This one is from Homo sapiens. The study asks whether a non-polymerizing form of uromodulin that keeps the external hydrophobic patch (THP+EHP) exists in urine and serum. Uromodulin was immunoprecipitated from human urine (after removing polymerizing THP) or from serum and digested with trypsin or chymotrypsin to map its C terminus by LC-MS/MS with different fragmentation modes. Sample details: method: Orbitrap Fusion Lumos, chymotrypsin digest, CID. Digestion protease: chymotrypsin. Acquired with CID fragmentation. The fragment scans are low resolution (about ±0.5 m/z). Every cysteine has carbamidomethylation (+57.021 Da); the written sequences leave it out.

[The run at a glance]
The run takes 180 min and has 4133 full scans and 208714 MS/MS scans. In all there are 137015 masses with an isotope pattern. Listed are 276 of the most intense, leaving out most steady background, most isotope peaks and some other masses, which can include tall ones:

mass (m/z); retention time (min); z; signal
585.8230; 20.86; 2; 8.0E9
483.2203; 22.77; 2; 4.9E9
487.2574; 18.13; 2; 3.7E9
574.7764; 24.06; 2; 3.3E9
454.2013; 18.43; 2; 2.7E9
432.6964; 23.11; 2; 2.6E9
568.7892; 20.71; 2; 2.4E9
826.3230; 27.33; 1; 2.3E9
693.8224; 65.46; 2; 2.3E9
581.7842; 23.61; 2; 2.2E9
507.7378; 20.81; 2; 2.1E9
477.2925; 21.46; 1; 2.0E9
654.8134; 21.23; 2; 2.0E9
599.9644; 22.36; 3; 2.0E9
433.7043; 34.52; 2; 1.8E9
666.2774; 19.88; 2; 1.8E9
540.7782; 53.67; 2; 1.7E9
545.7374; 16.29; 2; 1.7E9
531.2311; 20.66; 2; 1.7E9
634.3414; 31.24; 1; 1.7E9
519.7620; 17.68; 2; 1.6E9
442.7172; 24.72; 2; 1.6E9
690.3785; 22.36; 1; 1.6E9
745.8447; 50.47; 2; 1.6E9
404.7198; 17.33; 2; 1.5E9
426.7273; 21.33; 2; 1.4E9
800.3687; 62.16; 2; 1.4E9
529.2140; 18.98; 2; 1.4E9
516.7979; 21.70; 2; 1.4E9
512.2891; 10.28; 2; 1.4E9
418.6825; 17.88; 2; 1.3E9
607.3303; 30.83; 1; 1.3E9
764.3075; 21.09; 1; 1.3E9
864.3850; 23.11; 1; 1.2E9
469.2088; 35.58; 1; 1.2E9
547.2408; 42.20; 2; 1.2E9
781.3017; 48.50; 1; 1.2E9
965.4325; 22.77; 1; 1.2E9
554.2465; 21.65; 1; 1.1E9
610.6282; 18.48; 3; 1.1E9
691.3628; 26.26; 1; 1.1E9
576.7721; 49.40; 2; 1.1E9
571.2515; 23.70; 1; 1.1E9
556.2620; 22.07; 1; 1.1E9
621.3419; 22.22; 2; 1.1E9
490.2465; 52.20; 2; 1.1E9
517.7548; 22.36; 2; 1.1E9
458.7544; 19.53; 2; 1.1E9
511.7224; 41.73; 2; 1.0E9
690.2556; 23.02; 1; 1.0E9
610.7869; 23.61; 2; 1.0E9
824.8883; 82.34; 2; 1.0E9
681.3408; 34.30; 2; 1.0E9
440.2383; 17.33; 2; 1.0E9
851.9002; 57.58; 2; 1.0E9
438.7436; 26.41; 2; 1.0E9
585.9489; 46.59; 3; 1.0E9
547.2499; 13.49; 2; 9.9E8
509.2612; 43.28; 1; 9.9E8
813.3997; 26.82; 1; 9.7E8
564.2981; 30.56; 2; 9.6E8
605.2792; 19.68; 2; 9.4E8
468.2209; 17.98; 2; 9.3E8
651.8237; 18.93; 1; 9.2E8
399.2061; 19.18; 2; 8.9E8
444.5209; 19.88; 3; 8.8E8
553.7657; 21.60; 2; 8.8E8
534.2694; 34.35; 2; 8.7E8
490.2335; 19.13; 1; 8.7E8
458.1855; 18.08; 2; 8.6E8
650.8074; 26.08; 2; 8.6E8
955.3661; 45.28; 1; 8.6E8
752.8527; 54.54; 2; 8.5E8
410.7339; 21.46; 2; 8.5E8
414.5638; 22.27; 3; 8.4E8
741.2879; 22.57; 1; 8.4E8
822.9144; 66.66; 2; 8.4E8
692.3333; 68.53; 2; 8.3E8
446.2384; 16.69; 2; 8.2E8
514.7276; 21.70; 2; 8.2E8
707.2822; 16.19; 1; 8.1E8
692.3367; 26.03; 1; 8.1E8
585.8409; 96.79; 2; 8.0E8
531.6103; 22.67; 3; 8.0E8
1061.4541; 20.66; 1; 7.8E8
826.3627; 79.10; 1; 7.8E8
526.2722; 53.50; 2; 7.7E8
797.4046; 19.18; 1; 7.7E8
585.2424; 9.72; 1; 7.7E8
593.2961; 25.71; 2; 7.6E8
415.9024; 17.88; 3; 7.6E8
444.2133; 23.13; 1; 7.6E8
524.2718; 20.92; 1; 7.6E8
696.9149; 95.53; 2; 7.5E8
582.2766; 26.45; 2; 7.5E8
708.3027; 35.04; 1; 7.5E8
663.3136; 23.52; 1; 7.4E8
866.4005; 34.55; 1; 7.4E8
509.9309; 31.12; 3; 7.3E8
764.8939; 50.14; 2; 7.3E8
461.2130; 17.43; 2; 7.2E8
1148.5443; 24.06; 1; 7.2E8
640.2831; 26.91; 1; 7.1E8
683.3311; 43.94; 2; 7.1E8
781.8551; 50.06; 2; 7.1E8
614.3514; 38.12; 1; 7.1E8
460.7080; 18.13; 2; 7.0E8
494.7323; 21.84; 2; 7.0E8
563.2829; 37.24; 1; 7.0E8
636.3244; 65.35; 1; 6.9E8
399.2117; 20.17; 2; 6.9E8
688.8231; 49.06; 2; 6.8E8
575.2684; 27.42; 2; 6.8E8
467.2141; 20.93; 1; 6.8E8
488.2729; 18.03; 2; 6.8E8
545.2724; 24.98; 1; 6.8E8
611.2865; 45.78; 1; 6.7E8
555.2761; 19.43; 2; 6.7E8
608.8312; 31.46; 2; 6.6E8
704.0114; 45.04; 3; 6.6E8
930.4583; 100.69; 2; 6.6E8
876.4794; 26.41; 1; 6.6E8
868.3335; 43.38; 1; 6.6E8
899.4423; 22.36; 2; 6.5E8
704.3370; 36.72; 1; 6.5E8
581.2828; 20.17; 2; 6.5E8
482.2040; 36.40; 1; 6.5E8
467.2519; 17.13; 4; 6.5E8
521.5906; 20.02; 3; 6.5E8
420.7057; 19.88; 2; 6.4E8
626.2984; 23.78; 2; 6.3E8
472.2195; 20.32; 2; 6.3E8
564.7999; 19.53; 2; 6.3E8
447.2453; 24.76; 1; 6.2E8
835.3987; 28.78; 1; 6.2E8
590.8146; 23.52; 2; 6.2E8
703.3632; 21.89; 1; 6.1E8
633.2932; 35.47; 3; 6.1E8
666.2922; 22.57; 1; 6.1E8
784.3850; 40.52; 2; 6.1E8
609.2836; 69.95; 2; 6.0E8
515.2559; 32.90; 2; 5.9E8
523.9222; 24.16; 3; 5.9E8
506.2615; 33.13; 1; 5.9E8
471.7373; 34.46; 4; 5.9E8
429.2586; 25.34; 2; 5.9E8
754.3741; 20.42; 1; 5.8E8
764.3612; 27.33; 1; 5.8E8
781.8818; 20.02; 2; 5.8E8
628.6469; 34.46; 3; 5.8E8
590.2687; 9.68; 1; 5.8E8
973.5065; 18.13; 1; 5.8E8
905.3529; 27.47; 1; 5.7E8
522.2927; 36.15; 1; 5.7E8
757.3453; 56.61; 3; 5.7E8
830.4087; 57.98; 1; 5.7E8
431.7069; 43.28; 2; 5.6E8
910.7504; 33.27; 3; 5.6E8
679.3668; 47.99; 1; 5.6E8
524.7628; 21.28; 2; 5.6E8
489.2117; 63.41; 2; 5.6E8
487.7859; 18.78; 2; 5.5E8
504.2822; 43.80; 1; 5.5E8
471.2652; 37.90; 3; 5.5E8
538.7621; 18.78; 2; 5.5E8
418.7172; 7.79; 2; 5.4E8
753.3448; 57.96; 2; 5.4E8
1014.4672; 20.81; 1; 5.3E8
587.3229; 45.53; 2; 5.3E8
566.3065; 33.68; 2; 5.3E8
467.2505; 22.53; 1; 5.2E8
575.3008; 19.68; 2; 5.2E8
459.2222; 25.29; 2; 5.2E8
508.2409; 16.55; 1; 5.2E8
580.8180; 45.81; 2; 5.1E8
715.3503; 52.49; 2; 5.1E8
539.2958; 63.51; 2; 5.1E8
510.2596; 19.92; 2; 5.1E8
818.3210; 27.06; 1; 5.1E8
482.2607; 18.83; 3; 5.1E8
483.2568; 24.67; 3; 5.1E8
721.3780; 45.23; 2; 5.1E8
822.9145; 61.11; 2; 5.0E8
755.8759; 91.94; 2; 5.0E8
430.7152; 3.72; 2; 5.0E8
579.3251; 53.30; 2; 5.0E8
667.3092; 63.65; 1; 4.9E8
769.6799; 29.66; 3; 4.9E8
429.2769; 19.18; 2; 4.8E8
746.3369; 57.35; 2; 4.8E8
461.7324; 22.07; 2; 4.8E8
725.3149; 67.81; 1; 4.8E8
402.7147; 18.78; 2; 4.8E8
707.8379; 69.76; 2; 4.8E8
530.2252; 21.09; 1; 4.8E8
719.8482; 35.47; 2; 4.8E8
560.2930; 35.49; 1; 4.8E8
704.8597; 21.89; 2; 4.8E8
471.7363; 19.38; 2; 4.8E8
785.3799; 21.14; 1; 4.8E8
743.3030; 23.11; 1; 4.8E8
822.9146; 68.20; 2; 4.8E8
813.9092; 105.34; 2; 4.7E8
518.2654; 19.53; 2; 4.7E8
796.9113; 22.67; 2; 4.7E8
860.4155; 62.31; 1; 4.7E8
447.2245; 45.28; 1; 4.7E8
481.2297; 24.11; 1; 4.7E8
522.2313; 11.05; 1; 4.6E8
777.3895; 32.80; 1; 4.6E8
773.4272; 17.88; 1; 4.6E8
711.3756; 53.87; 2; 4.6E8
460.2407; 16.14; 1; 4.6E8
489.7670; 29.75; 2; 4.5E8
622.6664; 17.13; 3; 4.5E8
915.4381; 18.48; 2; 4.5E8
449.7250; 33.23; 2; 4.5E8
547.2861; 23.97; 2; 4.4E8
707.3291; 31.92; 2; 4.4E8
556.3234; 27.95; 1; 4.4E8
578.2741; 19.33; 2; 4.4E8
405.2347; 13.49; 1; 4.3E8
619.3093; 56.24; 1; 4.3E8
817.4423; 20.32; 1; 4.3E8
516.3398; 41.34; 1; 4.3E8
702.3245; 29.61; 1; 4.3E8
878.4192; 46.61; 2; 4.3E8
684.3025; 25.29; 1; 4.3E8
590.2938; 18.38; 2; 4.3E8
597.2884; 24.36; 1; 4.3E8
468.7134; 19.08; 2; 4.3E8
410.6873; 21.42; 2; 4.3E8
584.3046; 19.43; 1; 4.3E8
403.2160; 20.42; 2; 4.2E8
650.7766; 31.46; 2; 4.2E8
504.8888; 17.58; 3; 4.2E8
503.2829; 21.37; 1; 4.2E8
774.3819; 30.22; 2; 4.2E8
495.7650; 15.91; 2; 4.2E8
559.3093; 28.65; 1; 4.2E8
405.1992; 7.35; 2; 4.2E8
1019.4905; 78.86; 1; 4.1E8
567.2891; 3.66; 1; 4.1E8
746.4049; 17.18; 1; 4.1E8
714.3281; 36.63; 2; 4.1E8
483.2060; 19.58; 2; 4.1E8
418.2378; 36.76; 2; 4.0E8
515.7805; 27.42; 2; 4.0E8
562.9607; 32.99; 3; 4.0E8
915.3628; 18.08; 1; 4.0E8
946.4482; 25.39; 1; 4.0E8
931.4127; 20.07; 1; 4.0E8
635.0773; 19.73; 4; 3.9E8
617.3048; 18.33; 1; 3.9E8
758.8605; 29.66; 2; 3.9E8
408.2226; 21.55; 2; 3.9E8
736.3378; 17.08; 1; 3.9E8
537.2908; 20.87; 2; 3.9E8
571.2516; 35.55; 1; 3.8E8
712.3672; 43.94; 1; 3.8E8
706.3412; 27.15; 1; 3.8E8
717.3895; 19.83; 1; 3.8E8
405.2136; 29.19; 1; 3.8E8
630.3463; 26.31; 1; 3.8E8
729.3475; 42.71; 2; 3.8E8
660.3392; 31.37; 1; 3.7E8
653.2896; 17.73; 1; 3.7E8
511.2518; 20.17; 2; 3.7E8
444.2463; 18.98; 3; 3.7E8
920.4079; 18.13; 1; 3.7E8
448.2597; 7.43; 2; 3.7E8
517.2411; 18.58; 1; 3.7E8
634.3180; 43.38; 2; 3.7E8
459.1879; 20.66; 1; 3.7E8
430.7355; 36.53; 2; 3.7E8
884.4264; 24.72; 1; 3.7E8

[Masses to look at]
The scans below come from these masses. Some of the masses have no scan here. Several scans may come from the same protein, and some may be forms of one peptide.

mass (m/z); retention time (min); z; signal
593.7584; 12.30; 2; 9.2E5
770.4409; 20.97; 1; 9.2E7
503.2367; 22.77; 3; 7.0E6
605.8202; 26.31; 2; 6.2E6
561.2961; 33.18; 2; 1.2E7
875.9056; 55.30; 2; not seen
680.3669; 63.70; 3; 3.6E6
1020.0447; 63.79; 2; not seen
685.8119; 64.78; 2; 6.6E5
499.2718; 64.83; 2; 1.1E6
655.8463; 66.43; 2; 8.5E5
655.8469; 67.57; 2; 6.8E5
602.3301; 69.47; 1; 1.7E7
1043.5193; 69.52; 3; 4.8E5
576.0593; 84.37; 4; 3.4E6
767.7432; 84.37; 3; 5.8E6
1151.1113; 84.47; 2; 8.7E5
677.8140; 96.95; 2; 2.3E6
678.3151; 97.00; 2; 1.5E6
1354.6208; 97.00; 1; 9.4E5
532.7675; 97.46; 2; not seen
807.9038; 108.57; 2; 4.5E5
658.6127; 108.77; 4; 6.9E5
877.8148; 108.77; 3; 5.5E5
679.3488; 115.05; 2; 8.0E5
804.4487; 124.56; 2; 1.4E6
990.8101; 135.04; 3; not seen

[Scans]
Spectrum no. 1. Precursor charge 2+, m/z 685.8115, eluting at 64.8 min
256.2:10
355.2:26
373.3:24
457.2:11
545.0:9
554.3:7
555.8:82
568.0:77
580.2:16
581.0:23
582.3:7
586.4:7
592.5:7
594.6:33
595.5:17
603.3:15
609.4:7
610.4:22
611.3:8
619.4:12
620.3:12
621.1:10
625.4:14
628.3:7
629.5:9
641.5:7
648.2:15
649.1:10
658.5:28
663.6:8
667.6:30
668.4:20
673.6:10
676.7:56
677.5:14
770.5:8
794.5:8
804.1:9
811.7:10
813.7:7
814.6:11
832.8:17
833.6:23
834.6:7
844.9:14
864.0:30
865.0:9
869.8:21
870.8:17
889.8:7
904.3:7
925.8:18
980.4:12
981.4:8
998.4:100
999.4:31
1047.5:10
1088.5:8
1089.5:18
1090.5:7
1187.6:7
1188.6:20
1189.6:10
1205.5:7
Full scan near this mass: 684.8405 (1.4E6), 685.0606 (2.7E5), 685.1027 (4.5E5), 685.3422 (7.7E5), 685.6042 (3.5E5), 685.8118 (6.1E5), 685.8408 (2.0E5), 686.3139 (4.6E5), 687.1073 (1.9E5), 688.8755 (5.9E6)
Interpretation: TATVPEM[+15.9949]SDVGTF [probable]
Protein: Cadherin-6 (CDH6, P55285)
Marked peaks: {"625.4": "y6", "998.4": "y9", "373.3": "b4", "833.6": "b8", "1047.5": "b10", "1205.5": "b12", "980.4": "y9-18", "256.2": "b3-18", "355.2": "b4-18", "582.3": "b6-17", "1187.6": "b12-18", "676.7": "precursor-18^2", "834.6": "b8 iso1", "981.4": "y9-18 iso1", "999.4": "y9 iso1"}

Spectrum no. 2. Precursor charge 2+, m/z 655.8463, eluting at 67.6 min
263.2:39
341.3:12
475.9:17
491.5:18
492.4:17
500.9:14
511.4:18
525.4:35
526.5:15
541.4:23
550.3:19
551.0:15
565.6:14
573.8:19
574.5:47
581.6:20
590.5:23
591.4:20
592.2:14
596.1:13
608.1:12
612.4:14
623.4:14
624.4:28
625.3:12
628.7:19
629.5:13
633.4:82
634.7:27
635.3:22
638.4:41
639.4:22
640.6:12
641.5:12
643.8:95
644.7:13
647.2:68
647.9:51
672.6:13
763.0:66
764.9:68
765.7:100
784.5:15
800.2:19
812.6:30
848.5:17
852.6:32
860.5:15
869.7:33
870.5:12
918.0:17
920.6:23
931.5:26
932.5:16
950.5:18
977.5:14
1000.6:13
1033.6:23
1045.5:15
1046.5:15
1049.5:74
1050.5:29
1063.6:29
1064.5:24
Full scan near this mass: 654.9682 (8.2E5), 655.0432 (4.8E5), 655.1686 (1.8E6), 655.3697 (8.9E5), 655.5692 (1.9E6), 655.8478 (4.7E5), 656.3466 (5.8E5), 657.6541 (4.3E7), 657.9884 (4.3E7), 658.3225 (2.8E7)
Interpretation: FSVESETGIIKT [likely]
Protein: Cadherin-6 (CDH6, P55285), if the peptide is right
Marked peaks: {"848.5": "y8", "977.5": "y9", "550.3": "b5", "950.5": "b9", "1063.6": "b10", "1045.5": "b10-18", "647.2": "precursor-18^2", "1064.5": "b10 iso1"}

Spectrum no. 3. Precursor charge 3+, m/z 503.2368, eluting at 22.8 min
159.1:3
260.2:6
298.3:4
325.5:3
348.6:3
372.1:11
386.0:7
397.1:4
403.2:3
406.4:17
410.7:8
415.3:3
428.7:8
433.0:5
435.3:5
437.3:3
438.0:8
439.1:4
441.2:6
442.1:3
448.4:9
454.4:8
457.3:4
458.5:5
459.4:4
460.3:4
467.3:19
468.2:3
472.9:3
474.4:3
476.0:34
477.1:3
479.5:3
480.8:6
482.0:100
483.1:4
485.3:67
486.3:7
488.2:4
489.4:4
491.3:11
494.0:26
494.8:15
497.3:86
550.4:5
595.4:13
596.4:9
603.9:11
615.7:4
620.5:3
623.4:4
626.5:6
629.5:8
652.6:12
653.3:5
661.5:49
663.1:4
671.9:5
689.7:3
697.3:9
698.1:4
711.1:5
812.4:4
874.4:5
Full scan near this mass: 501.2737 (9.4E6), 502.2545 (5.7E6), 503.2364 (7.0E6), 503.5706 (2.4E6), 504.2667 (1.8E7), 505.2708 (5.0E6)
Interpretation: SVDRHTDM[+15.9949]DRIF [confident]
Protein: Cadherin-6 (CDH6, P55285) (or a close relative)
Marked peaks: {"435.3": "y3", "550.4": "y4", "697.3": "y5", "812.4": "y6", "457.3": "y7^2", "603.9": "y9^2", "661.5": "y10^2", "711.1": "y11^2", "406.4": "b7^2", "410.7": "b10^3", "671.9": "b11^2", "159.1": "a2", "448.4": "b11^3 or y7-18^2", "652.6": "y10-18^2 or y10-17^2", "497.3": "precursor-18^3", "698.1": "y5 iso1"}

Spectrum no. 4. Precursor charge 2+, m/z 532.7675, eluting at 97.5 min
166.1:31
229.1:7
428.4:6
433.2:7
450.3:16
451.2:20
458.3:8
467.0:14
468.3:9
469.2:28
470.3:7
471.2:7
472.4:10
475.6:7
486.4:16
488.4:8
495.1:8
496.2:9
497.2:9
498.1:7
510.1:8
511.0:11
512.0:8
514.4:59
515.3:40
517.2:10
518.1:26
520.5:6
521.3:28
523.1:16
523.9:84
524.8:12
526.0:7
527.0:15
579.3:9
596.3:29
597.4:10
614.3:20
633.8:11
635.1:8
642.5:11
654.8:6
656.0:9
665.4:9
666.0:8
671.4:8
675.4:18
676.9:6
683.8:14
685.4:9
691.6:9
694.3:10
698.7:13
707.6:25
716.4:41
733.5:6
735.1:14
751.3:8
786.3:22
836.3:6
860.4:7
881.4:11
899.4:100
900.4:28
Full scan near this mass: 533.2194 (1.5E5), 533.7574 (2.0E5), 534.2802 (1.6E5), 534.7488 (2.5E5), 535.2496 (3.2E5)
Interpretation: ILSGDGAGDLF [confident]
Protein: Cadherin-6 (CDH6, P55285)
Marked peaks: {"166.1": "y1", "451.2": "y4", "579.3": "y6", "694.3": "y7", "751.3": "y8", "486.4": "b5", "614.3": "b7", "671.4": "b8", "786.3": "b9", "899.4": "b10", "433.2": "y4-18", "468.3": "b5-18", "596.3": "b7-18", "881.4": "b10-18", "523.9": "precursor-18^2", "597.4": "b7-18 iso1", "900.4": "b10 iso1"}

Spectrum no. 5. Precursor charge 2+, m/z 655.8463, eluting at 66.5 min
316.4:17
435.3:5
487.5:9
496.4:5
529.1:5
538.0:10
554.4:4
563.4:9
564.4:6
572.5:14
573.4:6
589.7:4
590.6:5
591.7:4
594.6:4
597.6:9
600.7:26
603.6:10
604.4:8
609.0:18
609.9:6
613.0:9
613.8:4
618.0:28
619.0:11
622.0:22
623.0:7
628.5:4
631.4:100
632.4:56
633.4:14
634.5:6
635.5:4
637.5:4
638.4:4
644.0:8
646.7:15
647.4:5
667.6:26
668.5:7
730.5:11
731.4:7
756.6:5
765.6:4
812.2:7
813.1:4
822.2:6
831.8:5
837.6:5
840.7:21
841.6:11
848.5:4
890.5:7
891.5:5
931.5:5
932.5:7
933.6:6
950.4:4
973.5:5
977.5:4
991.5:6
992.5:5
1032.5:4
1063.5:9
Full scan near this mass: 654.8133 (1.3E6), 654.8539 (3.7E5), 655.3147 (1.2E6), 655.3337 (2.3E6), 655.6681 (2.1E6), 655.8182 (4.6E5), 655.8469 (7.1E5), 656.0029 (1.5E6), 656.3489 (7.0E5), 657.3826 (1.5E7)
Interpretation: FSVESETGIIKT [confident]
Protein: Cadherin-6 (CDH6, P55285)
Marked peaks: {"632.4": "y6", "848.5": "y8", "977.5": "y9", "950.4": "b9", "1063.5": "b10", "932.5": "b9-18", "435.3": "a4", "646.7": "precursor-18^2", "633.4": "y6 iso1"}

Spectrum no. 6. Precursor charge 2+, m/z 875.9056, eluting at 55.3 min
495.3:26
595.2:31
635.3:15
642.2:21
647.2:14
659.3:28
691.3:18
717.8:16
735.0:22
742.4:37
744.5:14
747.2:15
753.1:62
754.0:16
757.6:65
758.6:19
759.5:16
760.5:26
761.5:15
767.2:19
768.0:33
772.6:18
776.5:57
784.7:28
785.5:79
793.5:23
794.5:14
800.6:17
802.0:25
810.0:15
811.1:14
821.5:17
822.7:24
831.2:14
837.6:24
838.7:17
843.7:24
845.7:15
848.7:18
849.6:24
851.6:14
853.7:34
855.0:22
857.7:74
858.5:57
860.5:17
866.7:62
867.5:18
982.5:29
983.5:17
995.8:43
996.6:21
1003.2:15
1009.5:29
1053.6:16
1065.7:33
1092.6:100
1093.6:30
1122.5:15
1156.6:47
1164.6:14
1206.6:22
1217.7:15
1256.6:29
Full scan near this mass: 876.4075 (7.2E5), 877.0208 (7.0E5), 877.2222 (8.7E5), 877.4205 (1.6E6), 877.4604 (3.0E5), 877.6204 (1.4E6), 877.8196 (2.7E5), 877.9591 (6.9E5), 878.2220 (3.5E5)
Interpretation: TDVNDNPPRFPQSTY [confident]
Protein: Cadherin-6 (CDH6, P55285)
Marked peaks: {"595.2": "y5", "742.4": "y6", "1092.6": "y9", "1206.6": "y10", "768.0": "y13^2", "659.3": "b6", "1009.5": "b9", "1156.6": "b10", "785.5": "b14^2", "642.2": "b6-17", "866.7": "precursor-18^2", "1093.6": "y9 iso1"}

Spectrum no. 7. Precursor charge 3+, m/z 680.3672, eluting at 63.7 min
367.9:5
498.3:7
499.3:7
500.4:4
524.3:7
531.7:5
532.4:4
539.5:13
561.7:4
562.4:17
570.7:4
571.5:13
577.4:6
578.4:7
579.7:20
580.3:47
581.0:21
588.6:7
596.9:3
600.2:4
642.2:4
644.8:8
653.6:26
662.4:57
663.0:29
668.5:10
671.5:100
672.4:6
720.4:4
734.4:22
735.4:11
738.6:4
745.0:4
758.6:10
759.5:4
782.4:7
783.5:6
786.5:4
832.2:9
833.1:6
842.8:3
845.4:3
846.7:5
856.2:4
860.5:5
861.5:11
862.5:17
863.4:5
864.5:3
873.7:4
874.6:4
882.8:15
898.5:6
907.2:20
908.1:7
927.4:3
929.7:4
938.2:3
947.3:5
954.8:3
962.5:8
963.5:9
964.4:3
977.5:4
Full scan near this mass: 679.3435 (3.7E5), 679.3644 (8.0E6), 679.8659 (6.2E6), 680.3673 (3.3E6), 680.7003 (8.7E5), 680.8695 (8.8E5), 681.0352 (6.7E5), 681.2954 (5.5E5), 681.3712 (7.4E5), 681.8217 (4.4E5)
Interpretation: IIKIHDINDNEPIFTKE [confident]
Protein: Cadherin-6 (CDH6, P55285)
Marked peaks: {"524.3": "y4", "734.4": "y6", "977.5": "y8", "562.4": "y14^3", "907.2": "y15^2", "963.5": "y16^2", "720.4": "b6", "653.6": "b11^2", "758.6": "b13^2", "832.2": "b14^2", "882.8": "b15^2", "845.4": "y7-18", "580.3": "b10-18^2 or b10-17^2", "735.4": "y6 iso1"}

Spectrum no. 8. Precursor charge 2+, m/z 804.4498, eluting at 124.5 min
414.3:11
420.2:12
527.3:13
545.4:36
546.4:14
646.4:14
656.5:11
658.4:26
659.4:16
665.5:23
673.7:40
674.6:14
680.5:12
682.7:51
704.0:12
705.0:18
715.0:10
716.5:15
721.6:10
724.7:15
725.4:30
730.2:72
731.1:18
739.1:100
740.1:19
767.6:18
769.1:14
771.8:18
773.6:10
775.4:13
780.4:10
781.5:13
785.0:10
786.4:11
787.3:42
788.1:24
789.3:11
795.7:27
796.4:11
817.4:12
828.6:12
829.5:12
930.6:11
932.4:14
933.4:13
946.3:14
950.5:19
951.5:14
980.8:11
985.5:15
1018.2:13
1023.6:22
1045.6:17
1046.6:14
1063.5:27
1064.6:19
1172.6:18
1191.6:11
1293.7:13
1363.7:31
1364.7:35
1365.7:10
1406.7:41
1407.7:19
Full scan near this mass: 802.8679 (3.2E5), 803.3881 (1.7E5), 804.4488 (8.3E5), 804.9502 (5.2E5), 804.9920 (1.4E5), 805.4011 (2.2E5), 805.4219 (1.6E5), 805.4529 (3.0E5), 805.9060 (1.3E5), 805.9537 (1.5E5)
Interpretation: FSVESETGIIKTALL [confident]
Protein: Cadherin-6 (CDH6, P55285)
Marked peaks: {"545.4": "y5", "658.4": "y6", "828.6": "y8", "780.4": "b7", "950.5": "b9", "1063.5": "b10", "1191.6": "b11", "1363.7": "b13", "682.7": "b13^2", "739.1": "b14^2", "932.4": "b9-18", "1045.6": "b10-18", "795.7": "precursor-18^2", "546.4": "y5 iso1", "951.5": "b9 iso1", "1046.6": "b10-18 iso1", "1064.6": "b10 iso1"}

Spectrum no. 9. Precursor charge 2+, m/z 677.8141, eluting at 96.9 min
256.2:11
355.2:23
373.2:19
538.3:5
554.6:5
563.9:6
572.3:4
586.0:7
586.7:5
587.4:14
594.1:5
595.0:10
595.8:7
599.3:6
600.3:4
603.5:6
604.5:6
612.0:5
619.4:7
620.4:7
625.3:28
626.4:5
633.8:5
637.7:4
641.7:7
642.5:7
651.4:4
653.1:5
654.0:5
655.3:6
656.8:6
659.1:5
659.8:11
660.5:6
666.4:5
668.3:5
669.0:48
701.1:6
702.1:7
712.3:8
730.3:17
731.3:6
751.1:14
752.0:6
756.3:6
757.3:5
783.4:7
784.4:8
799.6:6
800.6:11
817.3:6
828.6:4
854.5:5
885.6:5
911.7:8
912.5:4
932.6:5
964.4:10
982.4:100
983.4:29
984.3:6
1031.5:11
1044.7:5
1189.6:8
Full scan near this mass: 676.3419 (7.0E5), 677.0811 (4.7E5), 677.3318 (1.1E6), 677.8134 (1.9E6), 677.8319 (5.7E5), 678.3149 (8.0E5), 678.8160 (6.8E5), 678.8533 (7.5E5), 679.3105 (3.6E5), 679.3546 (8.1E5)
Relative to scan 1, this peptide measures about 15.99 Da lighter. Shared peaks include scan 1's b4 and y6. Shifted by that mass: scan 1's b8 to 817.3, b10 to 1031.5, b12 to 1189.6, y9 to 982.4.
Interpretation: TATVPEMSDVGTF [confident]
Protein: Cadherin-6 (CDH6, P55285)
Marked peaks: {"538.3": "y5", "625.3": "y6", "756.3": "y7", "982.4": "y9", "373.2": "b4", "599.3": "b6", "730.3": "b7", "817.3": "b8", "1031.5": "b10", "1189.6": "b12", "964.4": "y9-18", "256.2": "b3-18", "355.2": "b4-18", "712.3": "b7-18", "669.0": "precursor-18^2", "626.4": "y6 iso1", "731.3": "b7 iso1", "983.4": "y9 iso1"}

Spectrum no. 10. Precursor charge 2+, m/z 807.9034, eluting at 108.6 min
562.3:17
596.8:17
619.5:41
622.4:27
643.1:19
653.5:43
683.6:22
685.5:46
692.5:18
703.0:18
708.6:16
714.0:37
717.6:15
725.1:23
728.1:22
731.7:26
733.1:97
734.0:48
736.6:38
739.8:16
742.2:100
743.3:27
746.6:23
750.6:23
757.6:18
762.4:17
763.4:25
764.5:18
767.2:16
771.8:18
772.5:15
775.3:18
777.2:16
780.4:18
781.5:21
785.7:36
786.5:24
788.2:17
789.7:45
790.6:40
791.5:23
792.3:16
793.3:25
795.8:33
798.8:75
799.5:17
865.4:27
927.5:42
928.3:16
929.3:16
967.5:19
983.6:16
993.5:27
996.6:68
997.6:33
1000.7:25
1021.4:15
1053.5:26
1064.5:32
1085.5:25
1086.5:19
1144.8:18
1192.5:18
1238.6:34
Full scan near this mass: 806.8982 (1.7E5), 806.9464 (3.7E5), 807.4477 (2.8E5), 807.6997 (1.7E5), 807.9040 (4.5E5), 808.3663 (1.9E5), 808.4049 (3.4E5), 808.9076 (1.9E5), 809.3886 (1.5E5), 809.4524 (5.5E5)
Interpretation: [-17.0265]-QVVIQAKDMGGQMGGL [confident]
Protein: Cadherin-6 (CDH6, P55285) (or a close relative)
Marked peaks: {"562.3": "y6", "619.5": "y7", "865.4": "y9", "993.5": "y10", "1064.5": "y11", "1192.5": "y12", "596.8": "y12^2", "653.5": "y13^2", "703.0": "y14^2", "622.4": "b6", "750.6": "b7", "996.6": "b9", "1053.5": "b10", "1238.6": "b12", "685.5": "b13^2", "714.0": "b14^2", "798.8": "precursor-18^2", "997.6": "b9 iso1"}

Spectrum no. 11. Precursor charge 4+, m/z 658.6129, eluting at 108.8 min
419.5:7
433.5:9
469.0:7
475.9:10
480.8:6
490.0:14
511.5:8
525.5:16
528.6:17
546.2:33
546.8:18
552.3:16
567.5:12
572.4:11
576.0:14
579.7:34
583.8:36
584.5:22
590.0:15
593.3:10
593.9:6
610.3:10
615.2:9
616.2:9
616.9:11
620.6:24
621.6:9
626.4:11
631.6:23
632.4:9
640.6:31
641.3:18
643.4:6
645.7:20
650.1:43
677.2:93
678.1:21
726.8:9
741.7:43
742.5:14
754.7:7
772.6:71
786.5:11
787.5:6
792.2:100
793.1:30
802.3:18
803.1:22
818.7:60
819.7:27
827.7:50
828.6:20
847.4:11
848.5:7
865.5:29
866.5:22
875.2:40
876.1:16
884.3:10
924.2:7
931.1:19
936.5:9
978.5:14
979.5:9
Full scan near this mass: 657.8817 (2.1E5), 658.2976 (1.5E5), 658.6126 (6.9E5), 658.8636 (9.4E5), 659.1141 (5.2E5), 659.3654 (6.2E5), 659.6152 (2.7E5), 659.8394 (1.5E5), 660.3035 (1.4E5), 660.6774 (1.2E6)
Interpretation: LWHN[+0.9840]ITVIATEINNPKQSSRVPL [probable]
Protein: Cadherin-6 (CDH6, P55285)
Marked peaks: {"786.5": "y7", "620.6": "y11^2", "677.2": "y12^2", "741.7": "y13^2", "792.2": "y14^2", "827.7": "y15^2", "884.3": "y16^2", "552.3": "b4", "865.5": "b7", "433.5": "b7^2", "978.5": "b8", "490.0": "b8^2", "525.5": "b9^2", "576.0": "b10^2", "640.6": "b11^2", "847.4": "b7-18", "787.5": "y7 iso1", "979.5": "b8 iso1"}

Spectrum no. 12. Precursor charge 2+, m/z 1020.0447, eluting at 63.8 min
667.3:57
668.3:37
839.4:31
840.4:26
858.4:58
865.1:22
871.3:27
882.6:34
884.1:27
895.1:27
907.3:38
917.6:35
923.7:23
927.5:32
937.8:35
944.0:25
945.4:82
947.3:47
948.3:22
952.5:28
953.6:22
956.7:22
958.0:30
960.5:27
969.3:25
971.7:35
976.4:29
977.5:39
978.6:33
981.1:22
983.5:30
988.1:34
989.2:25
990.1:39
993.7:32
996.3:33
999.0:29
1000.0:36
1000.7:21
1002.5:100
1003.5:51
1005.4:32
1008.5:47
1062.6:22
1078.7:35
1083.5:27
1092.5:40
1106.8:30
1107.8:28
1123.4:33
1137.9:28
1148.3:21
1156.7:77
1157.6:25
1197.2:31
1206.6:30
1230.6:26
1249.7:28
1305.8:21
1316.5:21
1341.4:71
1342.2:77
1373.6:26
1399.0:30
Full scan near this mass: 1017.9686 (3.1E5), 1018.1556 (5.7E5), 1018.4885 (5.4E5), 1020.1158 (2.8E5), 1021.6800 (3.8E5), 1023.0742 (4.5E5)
Interpretation: IIKIHDINDNEPIFTKE [possible]
Protein: Cadherin-6 (CDH6, P55285), if the peptide is right
Marked peaks: {"977.5": "y8", "1092.5": "y9", "1206.6": "y10", "1062.6": "b9", "1305.8": "b11", "960.5": "y8-17"}

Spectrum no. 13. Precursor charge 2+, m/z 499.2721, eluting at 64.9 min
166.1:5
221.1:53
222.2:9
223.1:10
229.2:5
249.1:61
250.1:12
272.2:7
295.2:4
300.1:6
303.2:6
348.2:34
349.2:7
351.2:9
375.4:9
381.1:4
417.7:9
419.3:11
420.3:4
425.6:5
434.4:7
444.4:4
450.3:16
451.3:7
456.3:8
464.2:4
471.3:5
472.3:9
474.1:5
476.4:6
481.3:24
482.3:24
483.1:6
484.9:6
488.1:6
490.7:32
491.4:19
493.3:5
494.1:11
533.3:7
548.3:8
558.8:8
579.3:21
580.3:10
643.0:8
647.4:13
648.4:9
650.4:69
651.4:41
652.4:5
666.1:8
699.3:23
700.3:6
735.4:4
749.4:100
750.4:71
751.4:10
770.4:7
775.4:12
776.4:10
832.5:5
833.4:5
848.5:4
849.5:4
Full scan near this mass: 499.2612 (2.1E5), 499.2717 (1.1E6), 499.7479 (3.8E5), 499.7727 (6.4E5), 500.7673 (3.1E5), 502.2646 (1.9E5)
Interpretation: TFVAEVKGF [confident]
Protein: Protein lifeguard 1 (GRINA, Q7Z429)
Marked peaks: {"166.1": "y1", "223.1": "y2", "351.2": "y3", "450.3": "y4", "579.3": "y5", "650.4": "y6", "749.4": "y7", "375.4": "y7^2", "249.1": "b2", "348.2": "b3", "419.3": "b4", "548.3": "b5", "647.4": "b6", "775.4": "b7", "832.5": "b8", "221.1": "a2", "490.7": "precursor-18^2", "580.3": "y5 iso1"}

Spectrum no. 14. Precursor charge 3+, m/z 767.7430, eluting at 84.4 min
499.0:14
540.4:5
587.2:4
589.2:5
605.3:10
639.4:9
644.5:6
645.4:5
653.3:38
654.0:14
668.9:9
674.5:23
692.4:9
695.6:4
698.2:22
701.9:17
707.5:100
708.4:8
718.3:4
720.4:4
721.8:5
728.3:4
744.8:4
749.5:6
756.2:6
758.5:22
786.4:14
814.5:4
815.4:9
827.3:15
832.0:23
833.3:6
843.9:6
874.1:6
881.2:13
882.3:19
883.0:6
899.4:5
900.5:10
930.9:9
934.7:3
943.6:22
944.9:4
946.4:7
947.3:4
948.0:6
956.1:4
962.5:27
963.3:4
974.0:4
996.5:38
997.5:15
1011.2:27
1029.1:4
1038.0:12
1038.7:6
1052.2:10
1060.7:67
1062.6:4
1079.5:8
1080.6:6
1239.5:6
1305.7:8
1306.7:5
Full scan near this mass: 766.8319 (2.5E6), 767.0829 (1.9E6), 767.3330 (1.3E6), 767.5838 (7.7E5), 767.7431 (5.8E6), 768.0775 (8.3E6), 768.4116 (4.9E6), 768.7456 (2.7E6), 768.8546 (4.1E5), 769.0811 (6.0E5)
Against scan 7, this peptide measures about 262.13 Da heavier. Recurring here: scan 7's b6, b11^2, b13^2 and b14^2. Shifted by that mass, divided by the ion's charge: that scan's y4 to 786.4 (y6 here), y6 to 996.5 (y8 here), y8 to 1239.5 (y10 here), y15^2 to 1038.0 (y17^2 here).
Interpretation: IIKIHDINDNEPIFTKEVY [confident]
Protein: Cadherin-6 (CDH6, P55285)
Marked peaks: {"639.4": "y5", "786.4": "y6", "899.4": "y7", "996.5": "y8", "499.0": "y8^2", "1239.5": "y10", "974.0": "y16^2", "1038.0": "y17^2", "605.3": "b5", "720.4": "b6", "1062.6": "b9", "1305.7": "b11", "653.3": "b11^2", "701.9": "b12^2", "758.5": "b13^2", "832.0": "b14^2", "1011.2": "b17^2", "674.5": "b17^3", "1060.7": "b18^2", "707.5": "b18^3", "815.4": "b7-18", "692.4": "a6 or y17^3", "882.3": "b15^2 or y7-17", "997.5": "y8 iso1", "1306.7": "b11 iso1"}

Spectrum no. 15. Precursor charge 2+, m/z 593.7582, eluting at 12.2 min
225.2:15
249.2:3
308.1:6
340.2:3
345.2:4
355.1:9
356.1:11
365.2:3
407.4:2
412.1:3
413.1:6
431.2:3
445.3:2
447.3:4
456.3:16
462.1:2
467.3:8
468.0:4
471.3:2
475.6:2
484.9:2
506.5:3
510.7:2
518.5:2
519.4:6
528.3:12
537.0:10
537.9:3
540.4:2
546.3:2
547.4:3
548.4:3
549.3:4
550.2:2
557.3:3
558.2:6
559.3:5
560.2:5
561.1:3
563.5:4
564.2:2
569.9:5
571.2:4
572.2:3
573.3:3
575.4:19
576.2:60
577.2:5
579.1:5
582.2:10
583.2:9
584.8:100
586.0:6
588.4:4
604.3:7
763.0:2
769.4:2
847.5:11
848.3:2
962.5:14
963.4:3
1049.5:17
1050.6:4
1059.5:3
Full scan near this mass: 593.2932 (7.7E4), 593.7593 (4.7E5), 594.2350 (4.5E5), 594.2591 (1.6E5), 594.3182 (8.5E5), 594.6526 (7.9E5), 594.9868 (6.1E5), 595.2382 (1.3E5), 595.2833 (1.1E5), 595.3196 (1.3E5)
Interpretation: HSDQDRGDGSL [confident]
Protein: Cadherin-6 (CDH6, P55285)
Marked peaks: {"604.3": "y6", "847.5": "y8", "962.5": "y9", "1049.5": "y10", "225.2": "b2", "340.2": "b3", "456.3": "b8^2", "528.3": "b10^2", "584.8": "precursor-18^2", "848.3": "y8 iso1", "963.4": "y9 iso1", "1050.6": "y10 iso1"}

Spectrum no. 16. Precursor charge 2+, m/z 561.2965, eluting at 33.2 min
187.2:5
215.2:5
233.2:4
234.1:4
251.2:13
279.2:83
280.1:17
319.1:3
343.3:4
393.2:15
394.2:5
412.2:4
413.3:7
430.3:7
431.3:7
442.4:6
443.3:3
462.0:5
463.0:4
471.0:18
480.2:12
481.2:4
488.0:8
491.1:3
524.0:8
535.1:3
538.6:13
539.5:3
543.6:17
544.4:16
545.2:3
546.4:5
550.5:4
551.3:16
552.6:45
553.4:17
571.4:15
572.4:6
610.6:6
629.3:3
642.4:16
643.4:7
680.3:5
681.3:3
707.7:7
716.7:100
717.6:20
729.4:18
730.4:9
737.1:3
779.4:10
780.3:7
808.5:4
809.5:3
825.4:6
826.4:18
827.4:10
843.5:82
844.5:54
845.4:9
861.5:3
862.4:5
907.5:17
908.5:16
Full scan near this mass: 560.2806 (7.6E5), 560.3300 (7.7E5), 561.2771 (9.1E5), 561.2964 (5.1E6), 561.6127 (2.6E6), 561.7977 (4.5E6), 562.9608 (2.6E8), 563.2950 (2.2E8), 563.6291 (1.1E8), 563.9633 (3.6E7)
Interpretation: TLKVEASNPY [confident]
Protein: Cadherin-6 (CDH6, P55285)
Marked peaks: {"279.2": "y2", "393.2": "y3", "480.2": "y4", "551.3": "y5", "680.3": "y6", "779.4": "y7", "907.5": "y8", "215.2": "b2", "343.3": "b3", "442.4": "b4", "571.4": "b5", "642.4": "b6", "729.4": "b7", "843.5": "b8", "825.4": "b8-18", "826.4": "b8-17", "187.2": "a2", "552.6": "precursor-18^2", "394.2": "y3 iso1", "481.2": "y4 iso1", "572.4": "b5 iso1", "643.4": "b6 iso1", "681.3": "y6 iso1", "730.4": "b7 iso1", "827.4": "b8-17 iso1", "844.5": "b8 iso1"}

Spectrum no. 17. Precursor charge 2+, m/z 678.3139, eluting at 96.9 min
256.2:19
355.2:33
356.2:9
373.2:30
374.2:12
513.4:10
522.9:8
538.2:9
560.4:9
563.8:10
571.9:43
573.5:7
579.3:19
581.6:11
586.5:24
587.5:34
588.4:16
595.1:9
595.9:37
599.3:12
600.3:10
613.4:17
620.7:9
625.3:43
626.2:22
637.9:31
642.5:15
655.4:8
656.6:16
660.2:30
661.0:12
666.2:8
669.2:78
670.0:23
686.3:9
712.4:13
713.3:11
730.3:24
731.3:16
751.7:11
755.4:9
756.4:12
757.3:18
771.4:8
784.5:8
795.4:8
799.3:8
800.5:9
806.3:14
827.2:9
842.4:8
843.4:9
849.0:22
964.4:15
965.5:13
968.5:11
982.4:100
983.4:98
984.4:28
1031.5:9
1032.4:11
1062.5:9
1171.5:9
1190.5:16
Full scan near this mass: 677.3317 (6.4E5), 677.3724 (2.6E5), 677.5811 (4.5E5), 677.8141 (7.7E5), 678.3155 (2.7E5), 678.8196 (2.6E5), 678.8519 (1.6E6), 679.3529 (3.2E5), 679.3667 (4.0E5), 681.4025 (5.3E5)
Interpretation: TATVPEMSDVGTF via the M+1 peak [probable]
Protein: Cadherin-6 (CDH6, P55285)
Marked peaks: {"538.2": "y5", "625.3": "y6", "756.4": "y7", "982.4": "y9", "373.2": "b4", "599.3": "b6", "730.3": "b7", "1031.5": "b10", "964.4": "y9-18", "256.2": "b3-18", "355.2": "b4-18", "712.4": "b7-18", "799.3": "b8-18", "1171.5": "b12-18", "669.2": "precursor-18^2", "356.2": "b4-18 iso1", "626.2": "y6 iso1"}

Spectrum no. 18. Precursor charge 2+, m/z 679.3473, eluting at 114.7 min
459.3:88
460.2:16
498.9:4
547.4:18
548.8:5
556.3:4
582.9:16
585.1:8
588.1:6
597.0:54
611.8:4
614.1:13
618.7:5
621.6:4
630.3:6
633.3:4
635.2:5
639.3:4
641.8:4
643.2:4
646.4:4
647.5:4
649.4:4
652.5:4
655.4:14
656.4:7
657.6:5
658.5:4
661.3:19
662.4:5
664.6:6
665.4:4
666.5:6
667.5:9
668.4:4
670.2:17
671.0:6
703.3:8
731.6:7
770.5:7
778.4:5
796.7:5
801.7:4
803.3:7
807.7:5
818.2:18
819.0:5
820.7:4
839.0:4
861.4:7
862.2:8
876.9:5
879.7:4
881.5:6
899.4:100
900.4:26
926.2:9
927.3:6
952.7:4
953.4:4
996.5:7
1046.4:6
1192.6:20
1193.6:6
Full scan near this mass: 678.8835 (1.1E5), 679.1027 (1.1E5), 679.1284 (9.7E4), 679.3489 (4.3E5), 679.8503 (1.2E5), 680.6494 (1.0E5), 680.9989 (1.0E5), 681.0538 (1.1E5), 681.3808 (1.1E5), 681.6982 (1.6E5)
Interpretation: IVVEDVDEPPVF [confident]
Protein: Cadherin-6 (CDH6, P55285)
Marked peaks: {"459.3": "y4", "703.3": "y6", "1046.4": "y9", "556.3": "b5", "655.4": "b6", "770.5": "b7", "899.4": "b8", "996.5": "b9", "1192.6": "b11", "881.5": "b8-18", "670.2": "precursor-18^2", "460.2": "y4 iso1", "656.4": "b6 iso1", "900.4": "b8 iso1", "1193.6": "b11 iso1"}

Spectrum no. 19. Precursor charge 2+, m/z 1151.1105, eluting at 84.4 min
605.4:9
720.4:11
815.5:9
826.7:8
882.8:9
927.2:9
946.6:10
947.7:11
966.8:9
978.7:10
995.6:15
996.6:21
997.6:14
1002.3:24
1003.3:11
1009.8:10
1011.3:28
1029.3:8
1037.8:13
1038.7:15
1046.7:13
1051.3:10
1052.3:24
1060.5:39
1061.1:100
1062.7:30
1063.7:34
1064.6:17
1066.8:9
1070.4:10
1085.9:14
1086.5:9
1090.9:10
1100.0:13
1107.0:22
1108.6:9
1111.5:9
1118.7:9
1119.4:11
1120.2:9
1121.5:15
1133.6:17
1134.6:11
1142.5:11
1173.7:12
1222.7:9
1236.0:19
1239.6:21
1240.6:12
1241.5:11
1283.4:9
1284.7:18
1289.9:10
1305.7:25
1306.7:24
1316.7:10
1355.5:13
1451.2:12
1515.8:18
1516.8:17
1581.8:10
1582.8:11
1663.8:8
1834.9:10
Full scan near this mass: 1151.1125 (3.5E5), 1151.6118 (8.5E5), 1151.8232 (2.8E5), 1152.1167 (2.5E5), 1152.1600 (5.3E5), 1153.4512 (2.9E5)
Same neutral mass as scan 14, in a different charge state and at about the same time. Recurring here: scan 14's b5, b6, b9, b11, b18^2, y8 and y10.
Interpretation: IIKIHDINDNEPIFTKEVY [confident]
Protein: Cadherin-6 (CDH6, P55285)
Marked peaks: {"996.6": "y8", "1239.6": "y10", "1581.8": "y13", "605.4": "b5", "720.4": "b6", "1062.7": "b9", "1305.7": "b11", "1515.8": "b13", "1060.5": "b18^2", "1222.7": "y10-17", "815.5": "b7-18", "997.6": "y8 iso1", "1240.6": "y10 iso1", "1306.7": "b11 iso1", "1516.8": "b13 iso1", "1582.8": "y13 iso1"}

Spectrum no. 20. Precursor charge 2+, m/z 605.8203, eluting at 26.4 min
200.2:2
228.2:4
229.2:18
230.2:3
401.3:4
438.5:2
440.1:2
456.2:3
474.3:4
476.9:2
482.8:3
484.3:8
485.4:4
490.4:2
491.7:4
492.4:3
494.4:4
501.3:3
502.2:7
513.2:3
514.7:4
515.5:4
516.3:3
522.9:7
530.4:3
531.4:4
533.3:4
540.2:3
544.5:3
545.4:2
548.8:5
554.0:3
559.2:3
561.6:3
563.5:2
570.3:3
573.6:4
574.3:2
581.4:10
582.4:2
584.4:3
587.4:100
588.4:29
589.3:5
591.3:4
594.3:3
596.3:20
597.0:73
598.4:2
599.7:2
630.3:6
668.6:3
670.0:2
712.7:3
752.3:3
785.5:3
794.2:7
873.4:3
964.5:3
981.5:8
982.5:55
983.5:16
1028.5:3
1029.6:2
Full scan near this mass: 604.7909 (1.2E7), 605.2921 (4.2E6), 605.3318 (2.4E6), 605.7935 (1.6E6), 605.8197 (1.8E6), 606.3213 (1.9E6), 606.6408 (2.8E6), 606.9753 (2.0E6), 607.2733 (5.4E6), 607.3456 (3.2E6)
Interpretation: KTPESSPPGTPI [confident]
Protein: Cadherin-6 (CDH6, P55285)
Marked peaks: {"229.2": "y2", "484.3": "y5", "581.4": "y6", "981.5": "y10", "456.2": "b4", "630.3": "b6", "982.5": "b10", "964.5": "b10-18", "597.0": "precursor-18^2", "485.4": "y5 iso1", "582.4": "y6 iso1", "983.5": "b10 iso1"}

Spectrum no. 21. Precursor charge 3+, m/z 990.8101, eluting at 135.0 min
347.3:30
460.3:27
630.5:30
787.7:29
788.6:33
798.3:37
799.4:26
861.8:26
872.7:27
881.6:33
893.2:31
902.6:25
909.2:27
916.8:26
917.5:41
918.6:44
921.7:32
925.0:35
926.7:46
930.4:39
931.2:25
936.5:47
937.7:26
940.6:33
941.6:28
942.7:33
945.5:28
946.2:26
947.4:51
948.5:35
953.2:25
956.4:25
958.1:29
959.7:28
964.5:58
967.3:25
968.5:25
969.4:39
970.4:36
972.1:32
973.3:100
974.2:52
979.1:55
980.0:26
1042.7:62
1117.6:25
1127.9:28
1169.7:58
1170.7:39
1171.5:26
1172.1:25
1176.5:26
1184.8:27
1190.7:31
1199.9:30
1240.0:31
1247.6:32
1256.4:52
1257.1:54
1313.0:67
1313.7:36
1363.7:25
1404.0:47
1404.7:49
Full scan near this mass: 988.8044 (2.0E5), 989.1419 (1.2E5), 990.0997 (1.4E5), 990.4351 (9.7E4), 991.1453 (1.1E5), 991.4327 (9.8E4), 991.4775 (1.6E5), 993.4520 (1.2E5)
Interpretation: SITDGEGLDM[+15.9949]FDVITDQETQEGIITVK [probable]
Protein: Cadherin-6 (CDH6, P55285)
Marked peaks: {"347.3": "y3", "460.3": "y4", "630.5": "y6", "1117.6": "y10", "1184.8": "y21^2", "1042.7": "b19^2", "1199.9": "b22^2", "1256.4": "b23^2", "1313.0": "b24^2", "959.7": "y17-18^2", "918.6": "b17-18^2", "1190.7": "b22-18^2"}

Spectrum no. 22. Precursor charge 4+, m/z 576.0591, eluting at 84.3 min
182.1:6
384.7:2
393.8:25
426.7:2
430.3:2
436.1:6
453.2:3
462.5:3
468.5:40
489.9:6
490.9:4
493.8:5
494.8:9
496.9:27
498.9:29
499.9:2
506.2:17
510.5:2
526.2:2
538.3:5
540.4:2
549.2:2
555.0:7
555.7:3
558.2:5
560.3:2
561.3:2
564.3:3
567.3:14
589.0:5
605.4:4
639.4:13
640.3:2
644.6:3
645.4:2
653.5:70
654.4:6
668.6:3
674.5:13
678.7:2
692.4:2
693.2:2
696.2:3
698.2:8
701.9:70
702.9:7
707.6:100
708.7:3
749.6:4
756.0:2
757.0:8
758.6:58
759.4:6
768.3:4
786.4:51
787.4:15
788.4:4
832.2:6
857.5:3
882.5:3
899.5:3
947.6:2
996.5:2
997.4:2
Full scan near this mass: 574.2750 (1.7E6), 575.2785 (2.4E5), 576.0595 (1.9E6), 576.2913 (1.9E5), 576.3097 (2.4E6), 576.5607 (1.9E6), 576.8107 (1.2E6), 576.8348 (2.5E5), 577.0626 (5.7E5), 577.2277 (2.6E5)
The same neutral mass as scan 14, at another charge and at about the same time. Shared peaks include that scan's b14^2, b17^3, b18^3, y5, y6, y7, y8 and y8^2.
Interpretation: IIKIHDINDNEPIFTKEVY [confident]
Protein: Cadherin-6 (CDH6, P55285)
Marked peaks: {"182.1": "y1", "538.3": "y4", "639.4": "y5", "786.4": "y6", "393.8": "y6^2", "899.5": "y7", "996.5": "y8", "498.9": "y8^2", "468.5": "b4", "605.4": "b5", "947.6": "b8", "653.5": "b11^2", "701.9": "b12^2", "758.6": "b13^2", "506.2": "b13^3", "832.2": "b14^2", "674.5": "b17^3", "707.6": "b18^3", "640.3": "y5 iso1", "787.4": "y6 iso1", "997.4": "y8 iso1"}

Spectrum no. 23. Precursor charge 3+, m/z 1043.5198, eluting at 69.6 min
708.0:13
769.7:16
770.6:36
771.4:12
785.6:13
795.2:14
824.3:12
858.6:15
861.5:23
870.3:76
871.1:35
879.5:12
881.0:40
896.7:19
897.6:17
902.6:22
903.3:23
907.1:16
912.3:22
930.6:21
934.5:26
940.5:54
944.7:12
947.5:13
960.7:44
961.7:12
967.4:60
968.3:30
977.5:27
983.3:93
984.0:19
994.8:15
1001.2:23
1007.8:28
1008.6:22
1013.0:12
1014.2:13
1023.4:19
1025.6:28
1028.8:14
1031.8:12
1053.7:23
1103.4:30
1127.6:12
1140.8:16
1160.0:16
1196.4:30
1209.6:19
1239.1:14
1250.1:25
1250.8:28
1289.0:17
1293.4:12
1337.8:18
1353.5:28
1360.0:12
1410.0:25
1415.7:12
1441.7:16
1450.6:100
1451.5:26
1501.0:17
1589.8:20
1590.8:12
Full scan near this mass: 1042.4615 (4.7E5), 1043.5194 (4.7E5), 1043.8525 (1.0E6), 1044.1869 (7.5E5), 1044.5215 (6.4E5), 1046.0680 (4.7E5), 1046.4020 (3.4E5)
Interpretation: KTPESSPPGTPIGRIKASDADVGENAEIEY [confident]
Protein: Cadherin-6 (CDH6, P55285)
Marked peaks: {"1023.4": "y9", "1209.6": "y11", "940.5": "y17^2", "1025.6": "y19^2", "1250.1": "y24^2", "1450.6": "y28^2", "967.4": "y28^3", "1501.0": "y29^2", "903.3": "b18^2", "960.7": "b19^2", "1053.7": "b21^2", "1103.4": "b22^2", "1196.4": "b24^2", "1289.0": "b26^2", "1353.5": "b27^2", "1410.0": "b28^2", "983.3": "b29^3", "824.3": "b8 or b16^2"}

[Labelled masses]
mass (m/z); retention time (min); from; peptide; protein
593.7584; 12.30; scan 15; HSDQDRGDGSL; CDH6
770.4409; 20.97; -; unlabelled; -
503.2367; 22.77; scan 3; SVDRHTDM[+15.9949]DRIF; CDH6 (or a close relative)
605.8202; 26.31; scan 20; KTPESSPPGTPI; CDH6
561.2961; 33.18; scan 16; TLKVEASNPY; CDH6
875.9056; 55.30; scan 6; TDVNDNPPRFPQSTY; CDH6
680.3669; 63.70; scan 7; IIKIHDINDNEPIFTKE; CDH6
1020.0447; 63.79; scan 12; IIKIHDINDNEPIFTKE (uncertain); CDH6, if the peptide is right
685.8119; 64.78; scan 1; TATVPEM[+15.9949]SDVGTF; CDH6
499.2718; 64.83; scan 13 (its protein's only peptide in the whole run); TFVAEVKGF; GRINA (rests on one peptide)
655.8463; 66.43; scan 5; FSVESETGIIKT; CDH6
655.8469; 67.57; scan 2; FSVESETGIIKT (uncertain); CDH6, if the peptide is right
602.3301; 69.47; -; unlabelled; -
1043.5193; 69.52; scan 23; KTPESSPPGTPIGRIKASDADVGENAEIEY; CDH6
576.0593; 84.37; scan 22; IIKIHDINDNEPIFTKEVY; CDH6
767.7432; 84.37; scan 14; IIKIHDINDNEPIFTKEVY; CDH6
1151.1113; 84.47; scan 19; IIKIHDINDNEPIFTKEVY; CDH6
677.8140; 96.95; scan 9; TATVPEMSDVGTF; CDH6
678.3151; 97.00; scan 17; TATVPEMSDVGTF via the M+1 peak; CDH6
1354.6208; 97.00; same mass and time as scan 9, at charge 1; TATVPEMSDVGTF; CDH6
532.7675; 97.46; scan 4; ILSGDGAGDLF; CDH6
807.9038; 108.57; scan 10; [-17.0265]-QVVIQAKDMGGQMGGL; CDH6 (or a close relative)
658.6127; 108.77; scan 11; LWHN[+0.9840]ITVIATEINNPKQSSRVPL; CDH6
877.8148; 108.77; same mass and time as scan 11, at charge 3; LWHN[+0.9840]ITVIATEINNPKQSSRVPL; CDH6
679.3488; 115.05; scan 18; IVVEDVDEPPVF; CDH6
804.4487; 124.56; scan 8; FSVESETGIIKTALL; CDH6
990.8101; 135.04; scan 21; SITDGEGLDM[+15.9949]FDVITDQETQEGIITVK; CDH6

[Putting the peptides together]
- Scans 1, 3, 4, 5, 6, 7, 8, 9, 10, 11, 14, 15, 16, 17, 18, 19, 20, 21, 22 and 23: 16 peptides of Cadherin-6 (CDH6, P55285). These scans cover residues 78-88, 91-101, 146-177, 208-222, 233-248, 259-273, 276-332, 344-353, 372-383, 420-431 and 452-474 of its 790 residues. 2 of the peptides could also come from a close relative. Scans 2 and 12 may belong here too.